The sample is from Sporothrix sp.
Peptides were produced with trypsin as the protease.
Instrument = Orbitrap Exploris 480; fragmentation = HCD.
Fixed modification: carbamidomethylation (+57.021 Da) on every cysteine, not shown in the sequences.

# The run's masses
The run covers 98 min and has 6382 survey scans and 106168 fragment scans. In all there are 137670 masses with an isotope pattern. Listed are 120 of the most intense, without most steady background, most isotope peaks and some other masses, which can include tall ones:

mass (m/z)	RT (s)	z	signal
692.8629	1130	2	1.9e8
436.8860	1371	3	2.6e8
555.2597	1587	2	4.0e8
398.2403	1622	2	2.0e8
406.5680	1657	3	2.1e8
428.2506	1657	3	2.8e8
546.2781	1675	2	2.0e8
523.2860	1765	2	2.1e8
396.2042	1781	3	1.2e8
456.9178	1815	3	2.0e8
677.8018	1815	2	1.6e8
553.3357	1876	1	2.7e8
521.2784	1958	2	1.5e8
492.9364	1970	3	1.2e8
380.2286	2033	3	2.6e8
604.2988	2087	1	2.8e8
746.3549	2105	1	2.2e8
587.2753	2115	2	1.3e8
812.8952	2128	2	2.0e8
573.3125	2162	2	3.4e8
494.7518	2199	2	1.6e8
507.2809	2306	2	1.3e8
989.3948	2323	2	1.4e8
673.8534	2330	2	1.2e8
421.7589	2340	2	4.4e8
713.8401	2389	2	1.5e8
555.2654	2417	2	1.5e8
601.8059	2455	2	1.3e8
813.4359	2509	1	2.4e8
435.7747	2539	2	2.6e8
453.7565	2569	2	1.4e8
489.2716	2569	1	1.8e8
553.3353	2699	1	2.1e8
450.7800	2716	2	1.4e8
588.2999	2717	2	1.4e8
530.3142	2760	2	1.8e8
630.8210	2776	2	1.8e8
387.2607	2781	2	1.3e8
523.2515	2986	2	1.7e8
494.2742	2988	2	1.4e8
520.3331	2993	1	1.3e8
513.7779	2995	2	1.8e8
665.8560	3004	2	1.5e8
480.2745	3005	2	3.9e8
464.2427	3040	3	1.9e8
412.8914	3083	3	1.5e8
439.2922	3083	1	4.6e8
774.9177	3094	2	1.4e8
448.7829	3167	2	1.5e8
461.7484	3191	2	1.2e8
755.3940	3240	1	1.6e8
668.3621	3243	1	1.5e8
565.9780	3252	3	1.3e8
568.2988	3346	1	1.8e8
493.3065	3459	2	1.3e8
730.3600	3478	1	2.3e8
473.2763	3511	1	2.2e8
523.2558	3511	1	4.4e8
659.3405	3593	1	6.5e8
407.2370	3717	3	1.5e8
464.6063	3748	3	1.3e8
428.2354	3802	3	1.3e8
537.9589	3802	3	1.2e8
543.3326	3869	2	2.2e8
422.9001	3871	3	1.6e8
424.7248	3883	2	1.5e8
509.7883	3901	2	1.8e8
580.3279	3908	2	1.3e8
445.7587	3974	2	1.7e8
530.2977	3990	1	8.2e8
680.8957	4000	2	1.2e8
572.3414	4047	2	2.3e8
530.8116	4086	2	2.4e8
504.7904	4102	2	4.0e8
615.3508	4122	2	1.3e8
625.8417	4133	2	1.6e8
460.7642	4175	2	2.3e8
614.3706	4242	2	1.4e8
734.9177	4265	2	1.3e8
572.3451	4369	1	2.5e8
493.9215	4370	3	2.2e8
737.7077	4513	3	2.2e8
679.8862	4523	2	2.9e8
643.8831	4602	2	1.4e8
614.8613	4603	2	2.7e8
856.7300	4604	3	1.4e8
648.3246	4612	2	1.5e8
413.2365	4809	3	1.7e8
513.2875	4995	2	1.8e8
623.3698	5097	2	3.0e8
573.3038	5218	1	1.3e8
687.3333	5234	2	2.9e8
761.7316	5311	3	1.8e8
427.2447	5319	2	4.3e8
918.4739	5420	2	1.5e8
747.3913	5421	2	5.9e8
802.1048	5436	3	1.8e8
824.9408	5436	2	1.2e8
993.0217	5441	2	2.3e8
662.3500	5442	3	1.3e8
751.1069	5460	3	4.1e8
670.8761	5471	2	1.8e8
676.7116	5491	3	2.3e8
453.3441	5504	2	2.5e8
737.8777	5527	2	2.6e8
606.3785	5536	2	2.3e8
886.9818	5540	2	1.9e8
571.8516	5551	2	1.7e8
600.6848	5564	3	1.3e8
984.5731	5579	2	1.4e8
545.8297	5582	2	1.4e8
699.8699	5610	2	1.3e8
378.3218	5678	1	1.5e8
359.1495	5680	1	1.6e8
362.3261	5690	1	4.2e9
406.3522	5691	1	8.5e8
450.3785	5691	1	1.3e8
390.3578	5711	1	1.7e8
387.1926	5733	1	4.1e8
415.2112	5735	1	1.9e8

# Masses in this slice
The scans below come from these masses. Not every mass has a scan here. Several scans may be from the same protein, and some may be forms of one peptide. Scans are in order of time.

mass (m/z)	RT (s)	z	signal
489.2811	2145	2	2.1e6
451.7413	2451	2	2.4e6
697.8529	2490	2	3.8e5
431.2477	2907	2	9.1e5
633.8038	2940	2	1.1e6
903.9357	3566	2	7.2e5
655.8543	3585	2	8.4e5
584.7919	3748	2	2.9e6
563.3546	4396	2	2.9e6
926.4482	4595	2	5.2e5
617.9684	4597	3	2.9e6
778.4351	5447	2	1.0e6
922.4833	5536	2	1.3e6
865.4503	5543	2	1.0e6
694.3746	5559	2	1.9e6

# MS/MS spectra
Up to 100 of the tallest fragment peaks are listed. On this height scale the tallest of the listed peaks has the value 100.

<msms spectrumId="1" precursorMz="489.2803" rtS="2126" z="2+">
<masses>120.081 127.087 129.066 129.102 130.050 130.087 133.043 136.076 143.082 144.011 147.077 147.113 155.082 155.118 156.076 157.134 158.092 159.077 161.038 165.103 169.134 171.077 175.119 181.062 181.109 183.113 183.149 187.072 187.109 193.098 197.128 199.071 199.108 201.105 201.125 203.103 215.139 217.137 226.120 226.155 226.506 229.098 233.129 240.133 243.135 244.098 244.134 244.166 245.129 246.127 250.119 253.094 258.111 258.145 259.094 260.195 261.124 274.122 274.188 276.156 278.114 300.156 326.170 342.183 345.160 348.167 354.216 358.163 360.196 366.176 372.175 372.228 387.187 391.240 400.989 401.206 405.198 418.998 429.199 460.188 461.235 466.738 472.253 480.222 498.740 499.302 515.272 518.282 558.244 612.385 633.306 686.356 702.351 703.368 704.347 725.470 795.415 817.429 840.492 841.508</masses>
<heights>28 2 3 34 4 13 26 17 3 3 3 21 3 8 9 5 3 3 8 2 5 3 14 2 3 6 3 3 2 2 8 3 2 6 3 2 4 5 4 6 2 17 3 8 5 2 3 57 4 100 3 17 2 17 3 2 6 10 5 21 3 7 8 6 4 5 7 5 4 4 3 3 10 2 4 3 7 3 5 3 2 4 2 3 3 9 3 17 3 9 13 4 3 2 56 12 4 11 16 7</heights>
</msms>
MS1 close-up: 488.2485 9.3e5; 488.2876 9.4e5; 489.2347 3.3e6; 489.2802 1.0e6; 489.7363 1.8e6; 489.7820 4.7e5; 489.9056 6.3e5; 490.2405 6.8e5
Marked peaks:
ion	m/z
y1 +R	175.119
y2 +V	274.188
y5 +GAP	499.302
y6 +L	612.385
y7 +L	725.470
y8 +D	840.492
b2 +HD	253.094
b3 +L	366.176
b4++ +L	240.133
y1-NH3	158.092
y3-NH3	354.216
b3-H2O	348.167
b7-H2O	686.356
Call: HDLLGAPVR
Match confidence: 0.99
Another precursor seems to contribute: CLADLEEK [z=2] - y1 147.113, b2 274.122, y2 276.156, b3 345.160, y3 405.198, b4 460.188, y4 518.282, y5 633.306, y6 704.347, y7 817.429

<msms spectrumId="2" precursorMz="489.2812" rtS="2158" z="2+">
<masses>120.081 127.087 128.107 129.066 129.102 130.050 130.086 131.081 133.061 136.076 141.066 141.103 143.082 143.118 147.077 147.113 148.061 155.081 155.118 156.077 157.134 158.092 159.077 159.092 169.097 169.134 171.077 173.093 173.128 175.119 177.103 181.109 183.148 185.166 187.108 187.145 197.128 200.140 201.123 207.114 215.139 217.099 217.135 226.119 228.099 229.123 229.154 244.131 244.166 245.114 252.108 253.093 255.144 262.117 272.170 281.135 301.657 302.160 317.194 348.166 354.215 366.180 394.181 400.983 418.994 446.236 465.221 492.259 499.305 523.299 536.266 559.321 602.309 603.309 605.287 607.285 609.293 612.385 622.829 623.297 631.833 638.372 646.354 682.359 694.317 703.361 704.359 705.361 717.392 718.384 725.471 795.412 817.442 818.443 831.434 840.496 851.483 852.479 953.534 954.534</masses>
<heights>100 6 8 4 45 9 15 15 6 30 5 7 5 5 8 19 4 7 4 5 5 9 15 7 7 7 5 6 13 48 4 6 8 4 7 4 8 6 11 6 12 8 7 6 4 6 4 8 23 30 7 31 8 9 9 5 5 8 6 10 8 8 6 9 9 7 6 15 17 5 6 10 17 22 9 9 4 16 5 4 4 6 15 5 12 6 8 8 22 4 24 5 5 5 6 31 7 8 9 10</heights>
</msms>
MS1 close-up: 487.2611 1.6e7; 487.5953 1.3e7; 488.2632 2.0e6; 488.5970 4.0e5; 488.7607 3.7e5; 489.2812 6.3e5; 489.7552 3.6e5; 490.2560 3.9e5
The same precursor as scan 1. Recurring here: that scan's b2, b3, y1, y5, y6, y7 and y8.
Marked peaks:
ion	m/z
y1 +R	175.119
y5	499.305
y6 +L	612.385
y7 +L	725.471
y8 +D	840.496
b2 +HD	253.093
b3 +L	366.180
y1-NH3	158.092
y3-NH3	354.215
b3-H2O	348.166
Call: HDLLGAPVR
Match confidence: 0.99

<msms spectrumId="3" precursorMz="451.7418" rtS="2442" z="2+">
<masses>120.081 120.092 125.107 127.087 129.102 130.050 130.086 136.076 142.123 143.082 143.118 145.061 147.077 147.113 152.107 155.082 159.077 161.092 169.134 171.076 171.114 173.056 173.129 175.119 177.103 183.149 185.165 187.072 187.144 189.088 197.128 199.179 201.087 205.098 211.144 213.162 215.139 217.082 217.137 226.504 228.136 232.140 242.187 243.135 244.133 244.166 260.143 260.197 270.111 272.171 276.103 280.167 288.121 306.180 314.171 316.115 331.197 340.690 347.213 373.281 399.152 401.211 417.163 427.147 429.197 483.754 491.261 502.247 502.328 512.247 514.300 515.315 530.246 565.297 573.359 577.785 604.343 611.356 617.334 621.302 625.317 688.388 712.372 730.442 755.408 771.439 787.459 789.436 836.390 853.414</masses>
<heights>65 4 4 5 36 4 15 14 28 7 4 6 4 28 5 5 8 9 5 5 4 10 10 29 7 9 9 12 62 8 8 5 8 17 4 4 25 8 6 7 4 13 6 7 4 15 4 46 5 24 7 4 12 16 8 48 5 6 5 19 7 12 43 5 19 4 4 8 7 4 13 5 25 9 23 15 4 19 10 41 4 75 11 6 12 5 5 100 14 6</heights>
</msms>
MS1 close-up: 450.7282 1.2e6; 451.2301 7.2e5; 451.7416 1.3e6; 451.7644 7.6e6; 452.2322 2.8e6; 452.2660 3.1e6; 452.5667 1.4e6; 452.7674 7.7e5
Marked peaks:
ion	m/z
y1 +R	175.119
y2 +P	272.171
y3 +E	401.211
y4 +L	514.300
y5 +P	611.356
y5++	306.180
y7 +GS	755.408
b2 +FG	205.098
y6-H2O++	340.690
a2	177.103
F immonium	120.081
Call: FGSPLEPR
Match confidence: 0.95

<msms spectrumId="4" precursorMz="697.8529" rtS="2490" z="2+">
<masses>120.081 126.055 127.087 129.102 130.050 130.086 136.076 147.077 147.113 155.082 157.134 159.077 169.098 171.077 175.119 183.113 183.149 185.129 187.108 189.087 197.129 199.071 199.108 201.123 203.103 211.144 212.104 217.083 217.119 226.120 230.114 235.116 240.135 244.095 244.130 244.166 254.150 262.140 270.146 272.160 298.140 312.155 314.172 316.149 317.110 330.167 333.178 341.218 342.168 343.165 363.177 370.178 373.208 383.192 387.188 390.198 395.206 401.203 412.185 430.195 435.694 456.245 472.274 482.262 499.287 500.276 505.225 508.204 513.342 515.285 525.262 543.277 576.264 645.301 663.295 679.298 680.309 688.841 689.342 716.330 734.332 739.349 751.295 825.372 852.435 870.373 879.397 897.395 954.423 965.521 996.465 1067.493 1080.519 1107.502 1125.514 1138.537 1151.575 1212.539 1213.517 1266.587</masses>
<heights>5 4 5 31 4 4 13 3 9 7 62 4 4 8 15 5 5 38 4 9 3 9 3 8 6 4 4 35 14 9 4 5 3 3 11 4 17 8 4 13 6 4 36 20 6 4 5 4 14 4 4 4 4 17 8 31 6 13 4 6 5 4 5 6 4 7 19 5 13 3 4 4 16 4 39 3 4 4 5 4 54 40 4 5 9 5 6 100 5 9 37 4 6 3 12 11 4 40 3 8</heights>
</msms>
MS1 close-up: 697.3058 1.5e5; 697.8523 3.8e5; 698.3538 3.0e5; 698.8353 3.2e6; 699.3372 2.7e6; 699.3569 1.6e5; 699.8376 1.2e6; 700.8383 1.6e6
Marked peaks:
ion	m/z
y1 +R	175.119
y3 +GY	395.206
y7	825.372
y8 +E	954.423
y9 +I	1067.493
y10 +A	1138.537
y11 +Q	1266.587
b2-NH3	240.135
prec-H2O++	688.841
prec-NH3++	689.342
Y immonium	136.076
Call: KQAIESDLDGYR
Match confidence: 0.70

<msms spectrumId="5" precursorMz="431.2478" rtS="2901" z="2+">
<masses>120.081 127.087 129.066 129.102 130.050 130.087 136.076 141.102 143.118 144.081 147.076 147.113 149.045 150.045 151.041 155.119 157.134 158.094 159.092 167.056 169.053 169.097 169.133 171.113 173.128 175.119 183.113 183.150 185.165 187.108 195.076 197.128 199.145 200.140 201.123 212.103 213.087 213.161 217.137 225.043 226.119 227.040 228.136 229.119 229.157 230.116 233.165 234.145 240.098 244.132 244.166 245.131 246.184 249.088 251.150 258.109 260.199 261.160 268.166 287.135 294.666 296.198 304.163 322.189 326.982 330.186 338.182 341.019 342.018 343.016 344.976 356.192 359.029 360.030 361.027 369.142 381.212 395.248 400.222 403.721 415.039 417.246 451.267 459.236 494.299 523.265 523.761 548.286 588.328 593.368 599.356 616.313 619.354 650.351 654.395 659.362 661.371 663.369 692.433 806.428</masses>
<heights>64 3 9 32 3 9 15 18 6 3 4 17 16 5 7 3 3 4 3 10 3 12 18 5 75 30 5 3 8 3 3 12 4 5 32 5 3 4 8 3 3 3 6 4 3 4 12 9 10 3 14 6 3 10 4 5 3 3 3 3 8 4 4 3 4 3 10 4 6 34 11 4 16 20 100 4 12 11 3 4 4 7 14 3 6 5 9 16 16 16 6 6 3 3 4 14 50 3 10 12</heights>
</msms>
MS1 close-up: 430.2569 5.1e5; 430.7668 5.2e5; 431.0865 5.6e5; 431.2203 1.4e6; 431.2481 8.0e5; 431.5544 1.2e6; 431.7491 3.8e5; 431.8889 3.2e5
Marked peaks:
ion	m/z
y1 +R	175.119
y2 +E	304.163
y3 +L	417.246
y4 +M	548.286
y5 +L	661.371
b2 +TV	201.123
y1-NH3	158.094
y2-NH3	287.135
y3-NH3	400.222
b2-H2O	183.113
b3-H2O	296.198
a2	173.128
Call: TVLMLER
Match confidence: 0.85

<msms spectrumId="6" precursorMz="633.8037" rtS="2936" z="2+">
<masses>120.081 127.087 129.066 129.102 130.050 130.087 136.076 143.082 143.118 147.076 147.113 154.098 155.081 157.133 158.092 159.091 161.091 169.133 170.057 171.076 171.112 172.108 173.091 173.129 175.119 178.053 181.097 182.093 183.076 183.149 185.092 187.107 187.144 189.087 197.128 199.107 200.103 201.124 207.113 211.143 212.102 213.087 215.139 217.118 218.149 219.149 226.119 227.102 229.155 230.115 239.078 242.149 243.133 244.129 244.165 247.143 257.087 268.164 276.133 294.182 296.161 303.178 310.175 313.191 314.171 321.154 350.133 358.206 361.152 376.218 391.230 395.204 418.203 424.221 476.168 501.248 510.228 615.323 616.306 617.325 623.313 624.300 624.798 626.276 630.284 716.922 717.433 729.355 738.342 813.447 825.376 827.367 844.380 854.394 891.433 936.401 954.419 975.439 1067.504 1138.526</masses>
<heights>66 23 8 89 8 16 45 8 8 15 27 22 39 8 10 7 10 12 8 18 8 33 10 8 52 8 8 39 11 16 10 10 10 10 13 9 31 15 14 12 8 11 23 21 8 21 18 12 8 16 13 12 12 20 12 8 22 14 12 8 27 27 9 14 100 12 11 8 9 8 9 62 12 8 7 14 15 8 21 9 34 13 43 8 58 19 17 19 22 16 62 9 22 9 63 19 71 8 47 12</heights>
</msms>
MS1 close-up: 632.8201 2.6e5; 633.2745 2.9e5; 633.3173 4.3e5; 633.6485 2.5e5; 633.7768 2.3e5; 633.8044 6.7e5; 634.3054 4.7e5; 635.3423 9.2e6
Marked peaks:
ion	m/z
y1 +R	175.119
y3 +GY	395.204
y4 +D	510.228
y5 +L	623.313
y6 +D	738.342
y7 +S	825.376
y8 +E	954.419
y9 +I	1067.504
y10 +A	1138.526
b2 +QA	200.103
b3 +I	313.191
y1-NH3	158.092
y2-NH3	321.154
y8-H2O	936.401
b2-H2O	182.093
b2-NH3	183.076
b3-NH3	296.161
b4-H2O	424.221
b6-H2O	626.276
b8-H2O	854.394
a2	172.108
prec-H2O++	624.798
int. AIE	314.171
Y immonium	136.076
Call: QAIESDLDGYR
Match confidence: 0.99

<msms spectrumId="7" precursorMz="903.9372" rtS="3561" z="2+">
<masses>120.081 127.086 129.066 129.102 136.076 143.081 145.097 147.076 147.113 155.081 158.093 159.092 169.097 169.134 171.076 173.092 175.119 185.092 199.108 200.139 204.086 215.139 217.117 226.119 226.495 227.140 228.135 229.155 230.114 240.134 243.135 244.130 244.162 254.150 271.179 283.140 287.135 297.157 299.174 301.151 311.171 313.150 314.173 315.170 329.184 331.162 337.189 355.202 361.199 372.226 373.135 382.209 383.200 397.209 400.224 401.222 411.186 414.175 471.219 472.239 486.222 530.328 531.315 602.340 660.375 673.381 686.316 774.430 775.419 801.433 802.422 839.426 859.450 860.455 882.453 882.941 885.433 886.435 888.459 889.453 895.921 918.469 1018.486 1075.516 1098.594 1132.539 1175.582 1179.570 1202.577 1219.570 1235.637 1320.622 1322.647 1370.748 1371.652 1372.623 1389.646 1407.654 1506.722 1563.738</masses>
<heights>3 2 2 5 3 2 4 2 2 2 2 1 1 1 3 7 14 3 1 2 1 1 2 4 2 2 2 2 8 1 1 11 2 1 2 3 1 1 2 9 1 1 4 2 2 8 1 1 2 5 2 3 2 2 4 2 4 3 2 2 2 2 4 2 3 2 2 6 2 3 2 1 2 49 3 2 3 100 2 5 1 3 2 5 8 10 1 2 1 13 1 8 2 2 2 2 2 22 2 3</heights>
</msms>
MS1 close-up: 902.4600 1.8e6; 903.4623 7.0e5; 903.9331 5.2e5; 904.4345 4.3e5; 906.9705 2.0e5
Marked peaks:
ion	m/z
y1 +R	175.119
y2 +W	361.199
y5 +AGL	602.340
y6 +A	673.381
y7 +T	774.430
y8 +D	889.453
y9 +E	1018.486
y10 +G	1075.516
y11 +G	1132.539
y12 +S	1219.570
y13 +T	1320.622
y14 +S	1407.654
y15 +V	1506.722
y16 +G	1563.738
b2 +TA	173.092
b3 +A	244.130
b4 +G	301.151
b5 +V	400.224
y1-NH3	158.093
y14-H2O	1389.646
b2-H2O	155.081
b3-H2O	226.119
b4-H2O	283.140
b5-H2O	382.209
a2	145.097
a5	372.226
int. AGV	228.135
int. AAGV	299.174
W immonium	159.092
Call: TAAGVSTSGGEDTAAGLWR
Match confidence: 0.99

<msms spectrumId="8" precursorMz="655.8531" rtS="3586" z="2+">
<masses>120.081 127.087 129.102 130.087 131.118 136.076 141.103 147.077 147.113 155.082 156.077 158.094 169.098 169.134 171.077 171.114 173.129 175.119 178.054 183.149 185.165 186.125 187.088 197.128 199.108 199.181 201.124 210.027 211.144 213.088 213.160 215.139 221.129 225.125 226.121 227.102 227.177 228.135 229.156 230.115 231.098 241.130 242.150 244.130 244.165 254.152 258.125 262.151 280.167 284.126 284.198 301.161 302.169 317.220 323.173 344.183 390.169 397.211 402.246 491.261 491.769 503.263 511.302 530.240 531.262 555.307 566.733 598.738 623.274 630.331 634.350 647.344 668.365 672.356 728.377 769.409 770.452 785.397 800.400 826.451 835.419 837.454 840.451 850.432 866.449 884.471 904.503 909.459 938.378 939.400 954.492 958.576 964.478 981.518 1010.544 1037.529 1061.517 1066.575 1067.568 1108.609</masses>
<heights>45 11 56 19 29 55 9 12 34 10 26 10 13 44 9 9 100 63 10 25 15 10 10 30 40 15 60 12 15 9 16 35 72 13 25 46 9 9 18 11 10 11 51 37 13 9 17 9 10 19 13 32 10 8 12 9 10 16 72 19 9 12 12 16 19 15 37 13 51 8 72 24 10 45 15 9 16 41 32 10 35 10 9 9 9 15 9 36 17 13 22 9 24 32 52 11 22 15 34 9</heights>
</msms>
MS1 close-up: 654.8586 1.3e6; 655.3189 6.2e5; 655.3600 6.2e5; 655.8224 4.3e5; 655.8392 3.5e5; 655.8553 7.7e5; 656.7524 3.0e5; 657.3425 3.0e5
Marked peaks:
ion	m/z
y1 +R	175.119
y4 +GAV	402.246
y7 +PWD	800.400
y9 +PI	1010.544
b2 +[Carbamyl]-TR	301.161
b4 +PI	511.302
b7 +PWD	909.459
b9 +GA	1037.529
y1-NH3	158.094
prec-NH3++	647.344
Call: [Carbamyl]-TRPIPWDGAVR
Match confidence: 0.30

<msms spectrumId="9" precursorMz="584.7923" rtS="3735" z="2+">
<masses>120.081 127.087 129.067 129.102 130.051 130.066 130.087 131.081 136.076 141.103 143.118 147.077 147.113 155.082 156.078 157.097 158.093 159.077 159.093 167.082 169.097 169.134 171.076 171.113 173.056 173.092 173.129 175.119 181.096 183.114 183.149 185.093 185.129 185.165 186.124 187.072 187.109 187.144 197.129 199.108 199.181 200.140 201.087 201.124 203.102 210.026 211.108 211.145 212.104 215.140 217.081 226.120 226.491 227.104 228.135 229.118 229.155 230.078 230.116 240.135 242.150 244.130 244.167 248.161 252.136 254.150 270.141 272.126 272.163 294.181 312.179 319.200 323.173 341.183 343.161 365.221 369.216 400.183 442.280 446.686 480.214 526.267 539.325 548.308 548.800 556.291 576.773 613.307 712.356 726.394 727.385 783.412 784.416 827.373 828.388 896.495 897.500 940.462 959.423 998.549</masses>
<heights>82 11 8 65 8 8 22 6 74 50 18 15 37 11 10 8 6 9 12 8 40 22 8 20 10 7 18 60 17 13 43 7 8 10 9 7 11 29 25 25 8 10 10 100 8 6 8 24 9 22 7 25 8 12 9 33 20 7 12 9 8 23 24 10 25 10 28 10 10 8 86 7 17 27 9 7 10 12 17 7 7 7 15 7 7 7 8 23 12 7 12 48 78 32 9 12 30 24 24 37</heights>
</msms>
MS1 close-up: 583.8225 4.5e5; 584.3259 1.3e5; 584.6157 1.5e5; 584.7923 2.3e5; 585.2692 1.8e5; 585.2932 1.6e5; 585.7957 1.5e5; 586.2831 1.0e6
Marked peaks:
ion	m/z
y1 +K	147.113
y2 +T	248.161
y3 +A	319.200
y6 +EYT	712.356
y7 +D	827.373
y8 +L	940.462
b2 +DL	229.118
y1-H2O	129.102
y1-NH3	130.087
b2-H2O	211.108
a2	201.124
Y immonium	136.076
Call: DLLDEYTATK
Match confidence: 0.85

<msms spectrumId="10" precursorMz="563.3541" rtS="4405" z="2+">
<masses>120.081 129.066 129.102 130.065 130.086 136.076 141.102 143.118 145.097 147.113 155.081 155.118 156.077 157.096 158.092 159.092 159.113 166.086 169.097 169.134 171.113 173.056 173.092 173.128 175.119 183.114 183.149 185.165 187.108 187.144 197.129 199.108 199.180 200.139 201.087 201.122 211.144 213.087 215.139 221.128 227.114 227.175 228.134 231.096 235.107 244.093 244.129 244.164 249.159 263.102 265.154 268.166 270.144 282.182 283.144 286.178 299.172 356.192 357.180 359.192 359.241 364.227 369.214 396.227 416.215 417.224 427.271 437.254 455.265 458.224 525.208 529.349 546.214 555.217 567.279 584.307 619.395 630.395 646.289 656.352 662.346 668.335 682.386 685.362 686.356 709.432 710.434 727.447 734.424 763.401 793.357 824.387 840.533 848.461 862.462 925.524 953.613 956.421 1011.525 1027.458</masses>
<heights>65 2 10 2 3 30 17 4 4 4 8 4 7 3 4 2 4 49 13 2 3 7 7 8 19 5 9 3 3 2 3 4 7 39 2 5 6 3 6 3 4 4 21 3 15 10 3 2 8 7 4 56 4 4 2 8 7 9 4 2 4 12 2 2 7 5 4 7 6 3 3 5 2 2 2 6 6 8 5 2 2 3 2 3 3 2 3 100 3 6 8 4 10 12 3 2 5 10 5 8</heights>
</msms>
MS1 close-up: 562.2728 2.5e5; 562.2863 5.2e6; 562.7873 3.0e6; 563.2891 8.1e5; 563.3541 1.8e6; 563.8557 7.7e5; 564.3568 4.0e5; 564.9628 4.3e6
Marked peaks:
ion	m/z
y1 +R	175.119
y3 +LA	359.241
y5 +AV	529.349
y6 +T	630.395
y7 +P	727.447
y7++	364.227
y8 +L	840.533
y9 +L	953.613
b2 +AT	173.092
b3 +L	286.178
y1-NH3	158.092
y7-H2O	709.432
b2-H2O	155.081
b3-H2O	268.166
a2	145.097
int. PTA	270.144
int. PTAV	369.214
Call: ATLLPTAVLAR
Match confidence: 0.98

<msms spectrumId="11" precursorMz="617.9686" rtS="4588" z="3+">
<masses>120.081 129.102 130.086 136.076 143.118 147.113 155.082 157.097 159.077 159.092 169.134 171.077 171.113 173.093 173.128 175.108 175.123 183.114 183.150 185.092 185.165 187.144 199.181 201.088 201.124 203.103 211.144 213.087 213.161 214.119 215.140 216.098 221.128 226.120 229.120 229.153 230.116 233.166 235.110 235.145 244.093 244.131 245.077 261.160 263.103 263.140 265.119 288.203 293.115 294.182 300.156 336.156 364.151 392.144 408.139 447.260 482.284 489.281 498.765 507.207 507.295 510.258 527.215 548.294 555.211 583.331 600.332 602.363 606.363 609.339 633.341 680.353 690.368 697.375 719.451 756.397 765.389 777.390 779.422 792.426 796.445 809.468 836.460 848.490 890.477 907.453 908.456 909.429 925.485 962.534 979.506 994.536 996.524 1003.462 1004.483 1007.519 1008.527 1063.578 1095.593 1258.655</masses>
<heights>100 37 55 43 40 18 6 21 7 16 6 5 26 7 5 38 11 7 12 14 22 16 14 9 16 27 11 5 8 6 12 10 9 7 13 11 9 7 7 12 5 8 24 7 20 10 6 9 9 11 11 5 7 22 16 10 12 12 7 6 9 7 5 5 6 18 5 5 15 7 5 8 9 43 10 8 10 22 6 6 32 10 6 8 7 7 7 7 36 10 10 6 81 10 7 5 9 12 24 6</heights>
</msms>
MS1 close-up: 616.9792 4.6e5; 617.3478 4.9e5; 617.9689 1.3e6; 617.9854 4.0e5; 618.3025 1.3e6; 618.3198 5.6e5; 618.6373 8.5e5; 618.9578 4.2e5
Marked peaks:
ion	m/z
y2 +LR	288.203
y4 +GH	482.284
y5 +T	583.331
y6 +N	697.375
y7 +V	796.445
y8 +E	925.485
y9 +A	996.524
y9++	498.765
y10 +V	1095.593
y10++	548.294
y11 +Y	1258.655
b2 +TT	203.103
y6-NH3	680.353
y7-NH3	779.422
y8-NH3	908.456
b2-H2O	185.092
a2	175.108
int. VAE	300.156
int. TFD	364.151
int. FDE	392.144
int. DEY	408.139
int. DEYV	507.207
int. FDEY	555.211
F immonium	120.081
Y immonium	136.076
Call: TTFDEYVAEVNTGHLR
Match confidence: 0.99
Another precursor seems to contribute: AVTNEIVNVFK [z=2] - y1 147.113, b2 171.113, y2 294.182, y4 507.295, y5 606.363, y6 719.451, y7 848.490, y8 962.534, y9 1063.578

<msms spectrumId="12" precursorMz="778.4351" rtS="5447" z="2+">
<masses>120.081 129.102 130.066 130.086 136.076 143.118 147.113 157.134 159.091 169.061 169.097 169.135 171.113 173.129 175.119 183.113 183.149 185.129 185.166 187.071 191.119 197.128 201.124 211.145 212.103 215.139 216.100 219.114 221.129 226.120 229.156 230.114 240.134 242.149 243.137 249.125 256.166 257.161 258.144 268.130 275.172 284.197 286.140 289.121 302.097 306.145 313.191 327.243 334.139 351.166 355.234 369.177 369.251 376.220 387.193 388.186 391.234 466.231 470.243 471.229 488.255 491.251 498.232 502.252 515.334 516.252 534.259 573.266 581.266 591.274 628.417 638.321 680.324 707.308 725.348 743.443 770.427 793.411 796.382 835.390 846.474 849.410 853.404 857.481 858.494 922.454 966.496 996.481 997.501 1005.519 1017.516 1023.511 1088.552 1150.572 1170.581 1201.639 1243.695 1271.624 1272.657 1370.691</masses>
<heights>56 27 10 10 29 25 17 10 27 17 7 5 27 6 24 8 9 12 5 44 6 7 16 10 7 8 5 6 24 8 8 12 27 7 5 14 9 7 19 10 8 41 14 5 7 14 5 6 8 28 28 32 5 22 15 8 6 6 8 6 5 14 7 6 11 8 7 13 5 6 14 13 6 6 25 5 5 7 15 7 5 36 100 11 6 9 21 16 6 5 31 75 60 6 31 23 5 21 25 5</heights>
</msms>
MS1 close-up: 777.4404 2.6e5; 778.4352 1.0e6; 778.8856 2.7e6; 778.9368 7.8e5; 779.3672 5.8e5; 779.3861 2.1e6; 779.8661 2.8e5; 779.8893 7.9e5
Marked peaks:
ion	m/z
y1 +R	175.119
y5	515.334
y6 +I	628.417
y7 +D	743.443
y8 +N	857.481
y9 +C	1017.516
y10 +A	1088.552
y11 +I	1201.639
b2 +AV	171.113
b3 +L	284.197
b4 +A	355.234
y2-NH3	257.161
a2	143.118
int. IGA	242.149
int. AIA	256.166
int. LAIA	369.251
Call: AVLAIACNDIGALVR
Match confidence: 0.99
Another precursor seems to contribute: EGVTFGIGASFDTQK [z=2] - y1 147.113, b2 187.071, y2 275.172, b3 286.140, y3 376.220, b5 534.259, b6 591.274, y6 725.348, y7 796.382, y8 853.404, y9 966.496, y10 1023.511, y11 1170.581, y12 1271.624, y13 1370.691

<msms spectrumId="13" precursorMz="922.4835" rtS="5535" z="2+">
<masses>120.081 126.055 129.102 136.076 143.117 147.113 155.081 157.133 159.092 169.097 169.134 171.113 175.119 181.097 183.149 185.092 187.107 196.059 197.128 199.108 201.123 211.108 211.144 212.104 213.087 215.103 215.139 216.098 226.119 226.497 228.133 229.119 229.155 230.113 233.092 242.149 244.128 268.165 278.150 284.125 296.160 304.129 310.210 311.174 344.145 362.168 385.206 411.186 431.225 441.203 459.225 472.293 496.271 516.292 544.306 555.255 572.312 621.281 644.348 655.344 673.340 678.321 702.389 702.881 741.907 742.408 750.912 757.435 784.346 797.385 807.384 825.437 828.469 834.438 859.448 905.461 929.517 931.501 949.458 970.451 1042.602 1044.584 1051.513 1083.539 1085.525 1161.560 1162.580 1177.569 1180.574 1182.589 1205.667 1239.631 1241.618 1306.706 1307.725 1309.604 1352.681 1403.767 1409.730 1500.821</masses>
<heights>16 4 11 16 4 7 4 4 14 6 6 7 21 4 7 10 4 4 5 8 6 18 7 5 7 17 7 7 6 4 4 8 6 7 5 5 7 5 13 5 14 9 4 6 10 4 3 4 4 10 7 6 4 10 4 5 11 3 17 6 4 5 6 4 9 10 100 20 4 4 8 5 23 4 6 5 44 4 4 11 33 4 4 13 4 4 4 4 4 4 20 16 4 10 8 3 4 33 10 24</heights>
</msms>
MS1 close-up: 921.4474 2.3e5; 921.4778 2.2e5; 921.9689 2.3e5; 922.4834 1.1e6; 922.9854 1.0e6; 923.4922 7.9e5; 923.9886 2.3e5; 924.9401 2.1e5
Marked peaks:
ion	m/z
y1 +R	175.119
y4 +NNI	516.292
y5 +Q	644.348
y6 +L	757.435
y7 +A	828.469
y8 +T	929.517
y9 +L	1042.602
y10 +Y	1205.667
y11 +T	1306.706
y12 +P	1403.767
y12++	702.389
y13 +P	1500.821
y13++	750.912
b2 +[Acetyl]-SV	229.119
b3 +D	344.145
b4 +P	441.203
y13-H2O++	741.907
y13-NH3++	742.408
b2-H2O	211.108
b7-H2O	784.346
a2	201.123
int. PT-CO	171.113
int. PT-H2O	181.097
int. DP-CO	185.092
int. VD-CO	187.107
int. LT-H2O	197.128
int. PT	199.108
int. DP	213.087
int. VD	215.103
int. LT	215.139
int. NI	228.133
int. LQ	242.149
int. PPT-H2O	278.150
int. PPT	296.160
int. DPPT	411.186
int. PPTY	459.225
int. PPTYL	572.312
Y immonium	136.076
Call: [Acetyl]-SVDPPTYLTALQNNIR
Match confidence: 0.99

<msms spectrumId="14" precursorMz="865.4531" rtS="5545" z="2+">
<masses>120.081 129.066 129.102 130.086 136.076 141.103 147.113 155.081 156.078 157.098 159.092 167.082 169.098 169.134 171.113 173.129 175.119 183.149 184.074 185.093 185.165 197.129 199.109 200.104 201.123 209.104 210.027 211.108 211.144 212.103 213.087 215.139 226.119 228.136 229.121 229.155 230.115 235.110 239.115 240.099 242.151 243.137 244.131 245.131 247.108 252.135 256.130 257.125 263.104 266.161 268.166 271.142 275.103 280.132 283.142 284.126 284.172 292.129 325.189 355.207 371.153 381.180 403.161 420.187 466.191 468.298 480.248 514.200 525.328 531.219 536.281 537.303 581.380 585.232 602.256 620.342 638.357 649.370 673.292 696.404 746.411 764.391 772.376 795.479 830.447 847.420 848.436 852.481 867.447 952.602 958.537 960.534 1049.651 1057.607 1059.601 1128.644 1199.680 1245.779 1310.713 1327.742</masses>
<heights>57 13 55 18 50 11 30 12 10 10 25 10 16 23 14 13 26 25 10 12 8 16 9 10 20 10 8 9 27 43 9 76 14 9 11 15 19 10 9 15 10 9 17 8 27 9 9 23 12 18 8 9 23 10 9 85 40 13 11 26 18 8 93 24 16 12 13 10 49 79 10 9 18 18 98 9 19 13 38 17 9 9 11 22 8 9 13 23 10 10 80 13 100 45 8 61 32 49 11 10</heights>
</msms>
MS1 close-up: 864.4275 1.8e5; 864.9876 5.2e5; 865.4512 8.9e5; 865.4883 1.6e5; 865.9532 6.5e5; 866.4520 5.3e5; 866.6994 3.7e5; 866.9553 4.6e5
Marked peaks:
ion	m/z
y1 +K	147.113
y2 +H	284.172
y3 +A	355.207
y4 +L	468.298
y5 +L	581.380
y6 +D	696.404
y7 +V	795.479
y8 +Y	958.537
y9 +V	1057.607
y10 +A	1128.644
y11 +A	1199.680
y12 +Q	1327.742
b2 +[Gln->pyro-Glu]-QY	275.103
b3 +Q	403.161
b4 +Q	531.219
b5 +A	602.256
b6 +A	673.292
y1-H2O	129.102
y1-NH3	130.086
y2-H2O	266.161
y12-NH3	1310.713
b4-NH3	514.200
b5-NH3	585.232
a2	247.108
int. AAV	242.151
int. QAA	271.142
int. YQQ	420.187
Y immonium	136.076
Call: [Gln->pyro-Glu]-QYQQAAVYVDLLAHK
Match confidence: 0.99

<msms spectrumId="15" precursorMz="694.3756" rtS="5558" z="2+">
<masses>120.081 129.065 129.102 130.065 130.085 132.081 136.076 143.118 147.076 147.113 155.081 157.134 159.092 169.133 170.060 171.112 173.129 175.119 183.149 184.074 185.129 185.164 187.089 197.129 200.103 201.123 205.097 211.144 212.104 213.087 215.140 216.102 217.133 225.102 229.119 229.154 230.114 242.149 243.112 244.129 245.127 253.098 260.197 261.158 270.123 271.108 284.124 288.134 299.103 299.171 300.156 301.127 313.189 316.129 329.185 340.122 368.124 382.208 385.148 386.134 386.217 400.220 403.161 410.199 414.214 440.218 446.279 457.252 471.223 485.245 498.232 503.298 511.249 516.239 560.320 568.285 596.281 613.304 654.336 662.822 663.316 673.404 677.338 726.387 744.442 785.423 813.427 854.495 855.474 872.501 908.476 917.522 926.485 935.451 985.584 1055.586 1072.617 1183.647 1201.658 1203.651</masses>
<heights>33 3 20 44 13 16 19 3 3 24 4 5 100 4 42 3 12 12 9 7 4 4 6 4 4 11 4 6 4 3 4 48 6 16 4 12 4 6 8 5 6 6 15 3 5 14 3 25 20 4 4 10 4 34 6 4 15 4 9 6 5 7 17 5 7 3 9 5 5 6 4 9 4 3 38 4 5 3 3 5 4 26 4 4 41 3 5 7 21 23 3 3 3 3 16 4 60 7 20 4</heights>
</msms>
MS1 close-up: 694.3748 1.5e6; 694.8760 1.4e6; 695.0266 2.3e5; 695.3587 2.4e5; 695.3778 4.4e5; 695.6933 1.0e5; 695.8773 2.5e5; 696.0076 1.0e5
Marked peaks:
ion	m/z
y1 +K	147.113
y2 +L	260.197
y3 +W	446.279
y4 +G	503.298
y5 +G	560.320
y6 +L	673.404
y7 +A	744.442
y8 +Q	872.501
y9 +L	985.584
y10 +S	1072.617
y11 +E	1201.658
b2 +WE	316.129
b3 +S	403.161
y1-H2O	129.102
y1-NH3	130.085
y8-NH3	855.474
y10-NH3	1055.586
y11-H2O	1183.647
b3-H2O	385.148
b4-H2O	498.232
a2	288.134
int. LG-CO	143.118
int. AL-CO	157.134
int. LG	171.112
int. SL-CO	173.129
int. AL	185.129
int. QA	200.103
int. SL	201.123
int. LQ	242.149
int. ALGG	299.171
int. GGW	301.127
int. LQA	313.189
int. SLQA	400.220
int. LGGW	414.214
W immonium	159.092
Call: WESLQALGGWLK
Match confidence: 0.99

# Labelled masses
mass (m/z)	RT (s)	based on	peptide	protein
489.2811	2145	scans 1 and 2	HDLLGAPVR	Type I Iterative PKS (A0ABP0D0Q7)
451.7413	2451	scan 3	FGSPLEPR	Type I Iterative PKS (A0ABP0D0Q7)
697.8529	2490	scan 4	KQAIESDLDGYR (uncertain)	VMA13, if the peptide is right
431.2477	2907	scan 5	TVLMLER	Type I Iterative PKS (A0ABP0D0Q7)
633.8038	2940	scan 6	QAIESDLDGYR	VMA13
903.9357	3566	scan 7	TAAGVSTSGGEDTAAGLWR	VMA13
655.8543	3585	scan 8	[Carbamyl]-TRPIPWDGAVR (only a guess)	VMA13, if the peptide is right
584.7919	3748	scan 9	DLLDEYTATK	VMA13
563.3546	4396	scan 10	ATLLPTAVLAR	a variant or close relative of VMA13
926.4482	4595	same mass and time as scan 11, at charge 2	TTFDEYVAEVNTGHLR	VMA13
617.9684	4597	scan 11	TTFDEYVAEVNTGHLR	VMA13
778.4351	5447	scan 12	AVLAIACNDIGALVR	VMA13
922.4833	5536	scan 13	[Acetyl]-SVDPPTYLTALQNNIR	VMA13
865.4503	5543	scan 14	[Gln->pyro-Glu]-QYQQAAVYVDLLAHK	Type I Iterative PKS (A0ABP0D0Q7)
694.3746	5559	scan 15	WESLQALGGWLK	VMA13

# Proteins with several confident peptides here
- Scans 1, 2, 3, 5 and 14: 4 peptides of Type I Iterative PKS (SEUCBS140593_010241, A0ABP0D0Q7, Sporothrix eucalyptigena). These scans cover residues 368-374, 1090-1106 and 1618-1632 of its 2871 residues.
- Scans 6, 7, 9, 10, 11, 12, 13 and 15: 8 peptides of V-type proton ATPase subunit H (VMA13, A0ABP0CYF3, Sporothrix eucalyptigena) or of its close relatives. Scans 4 and 8 may belong here too.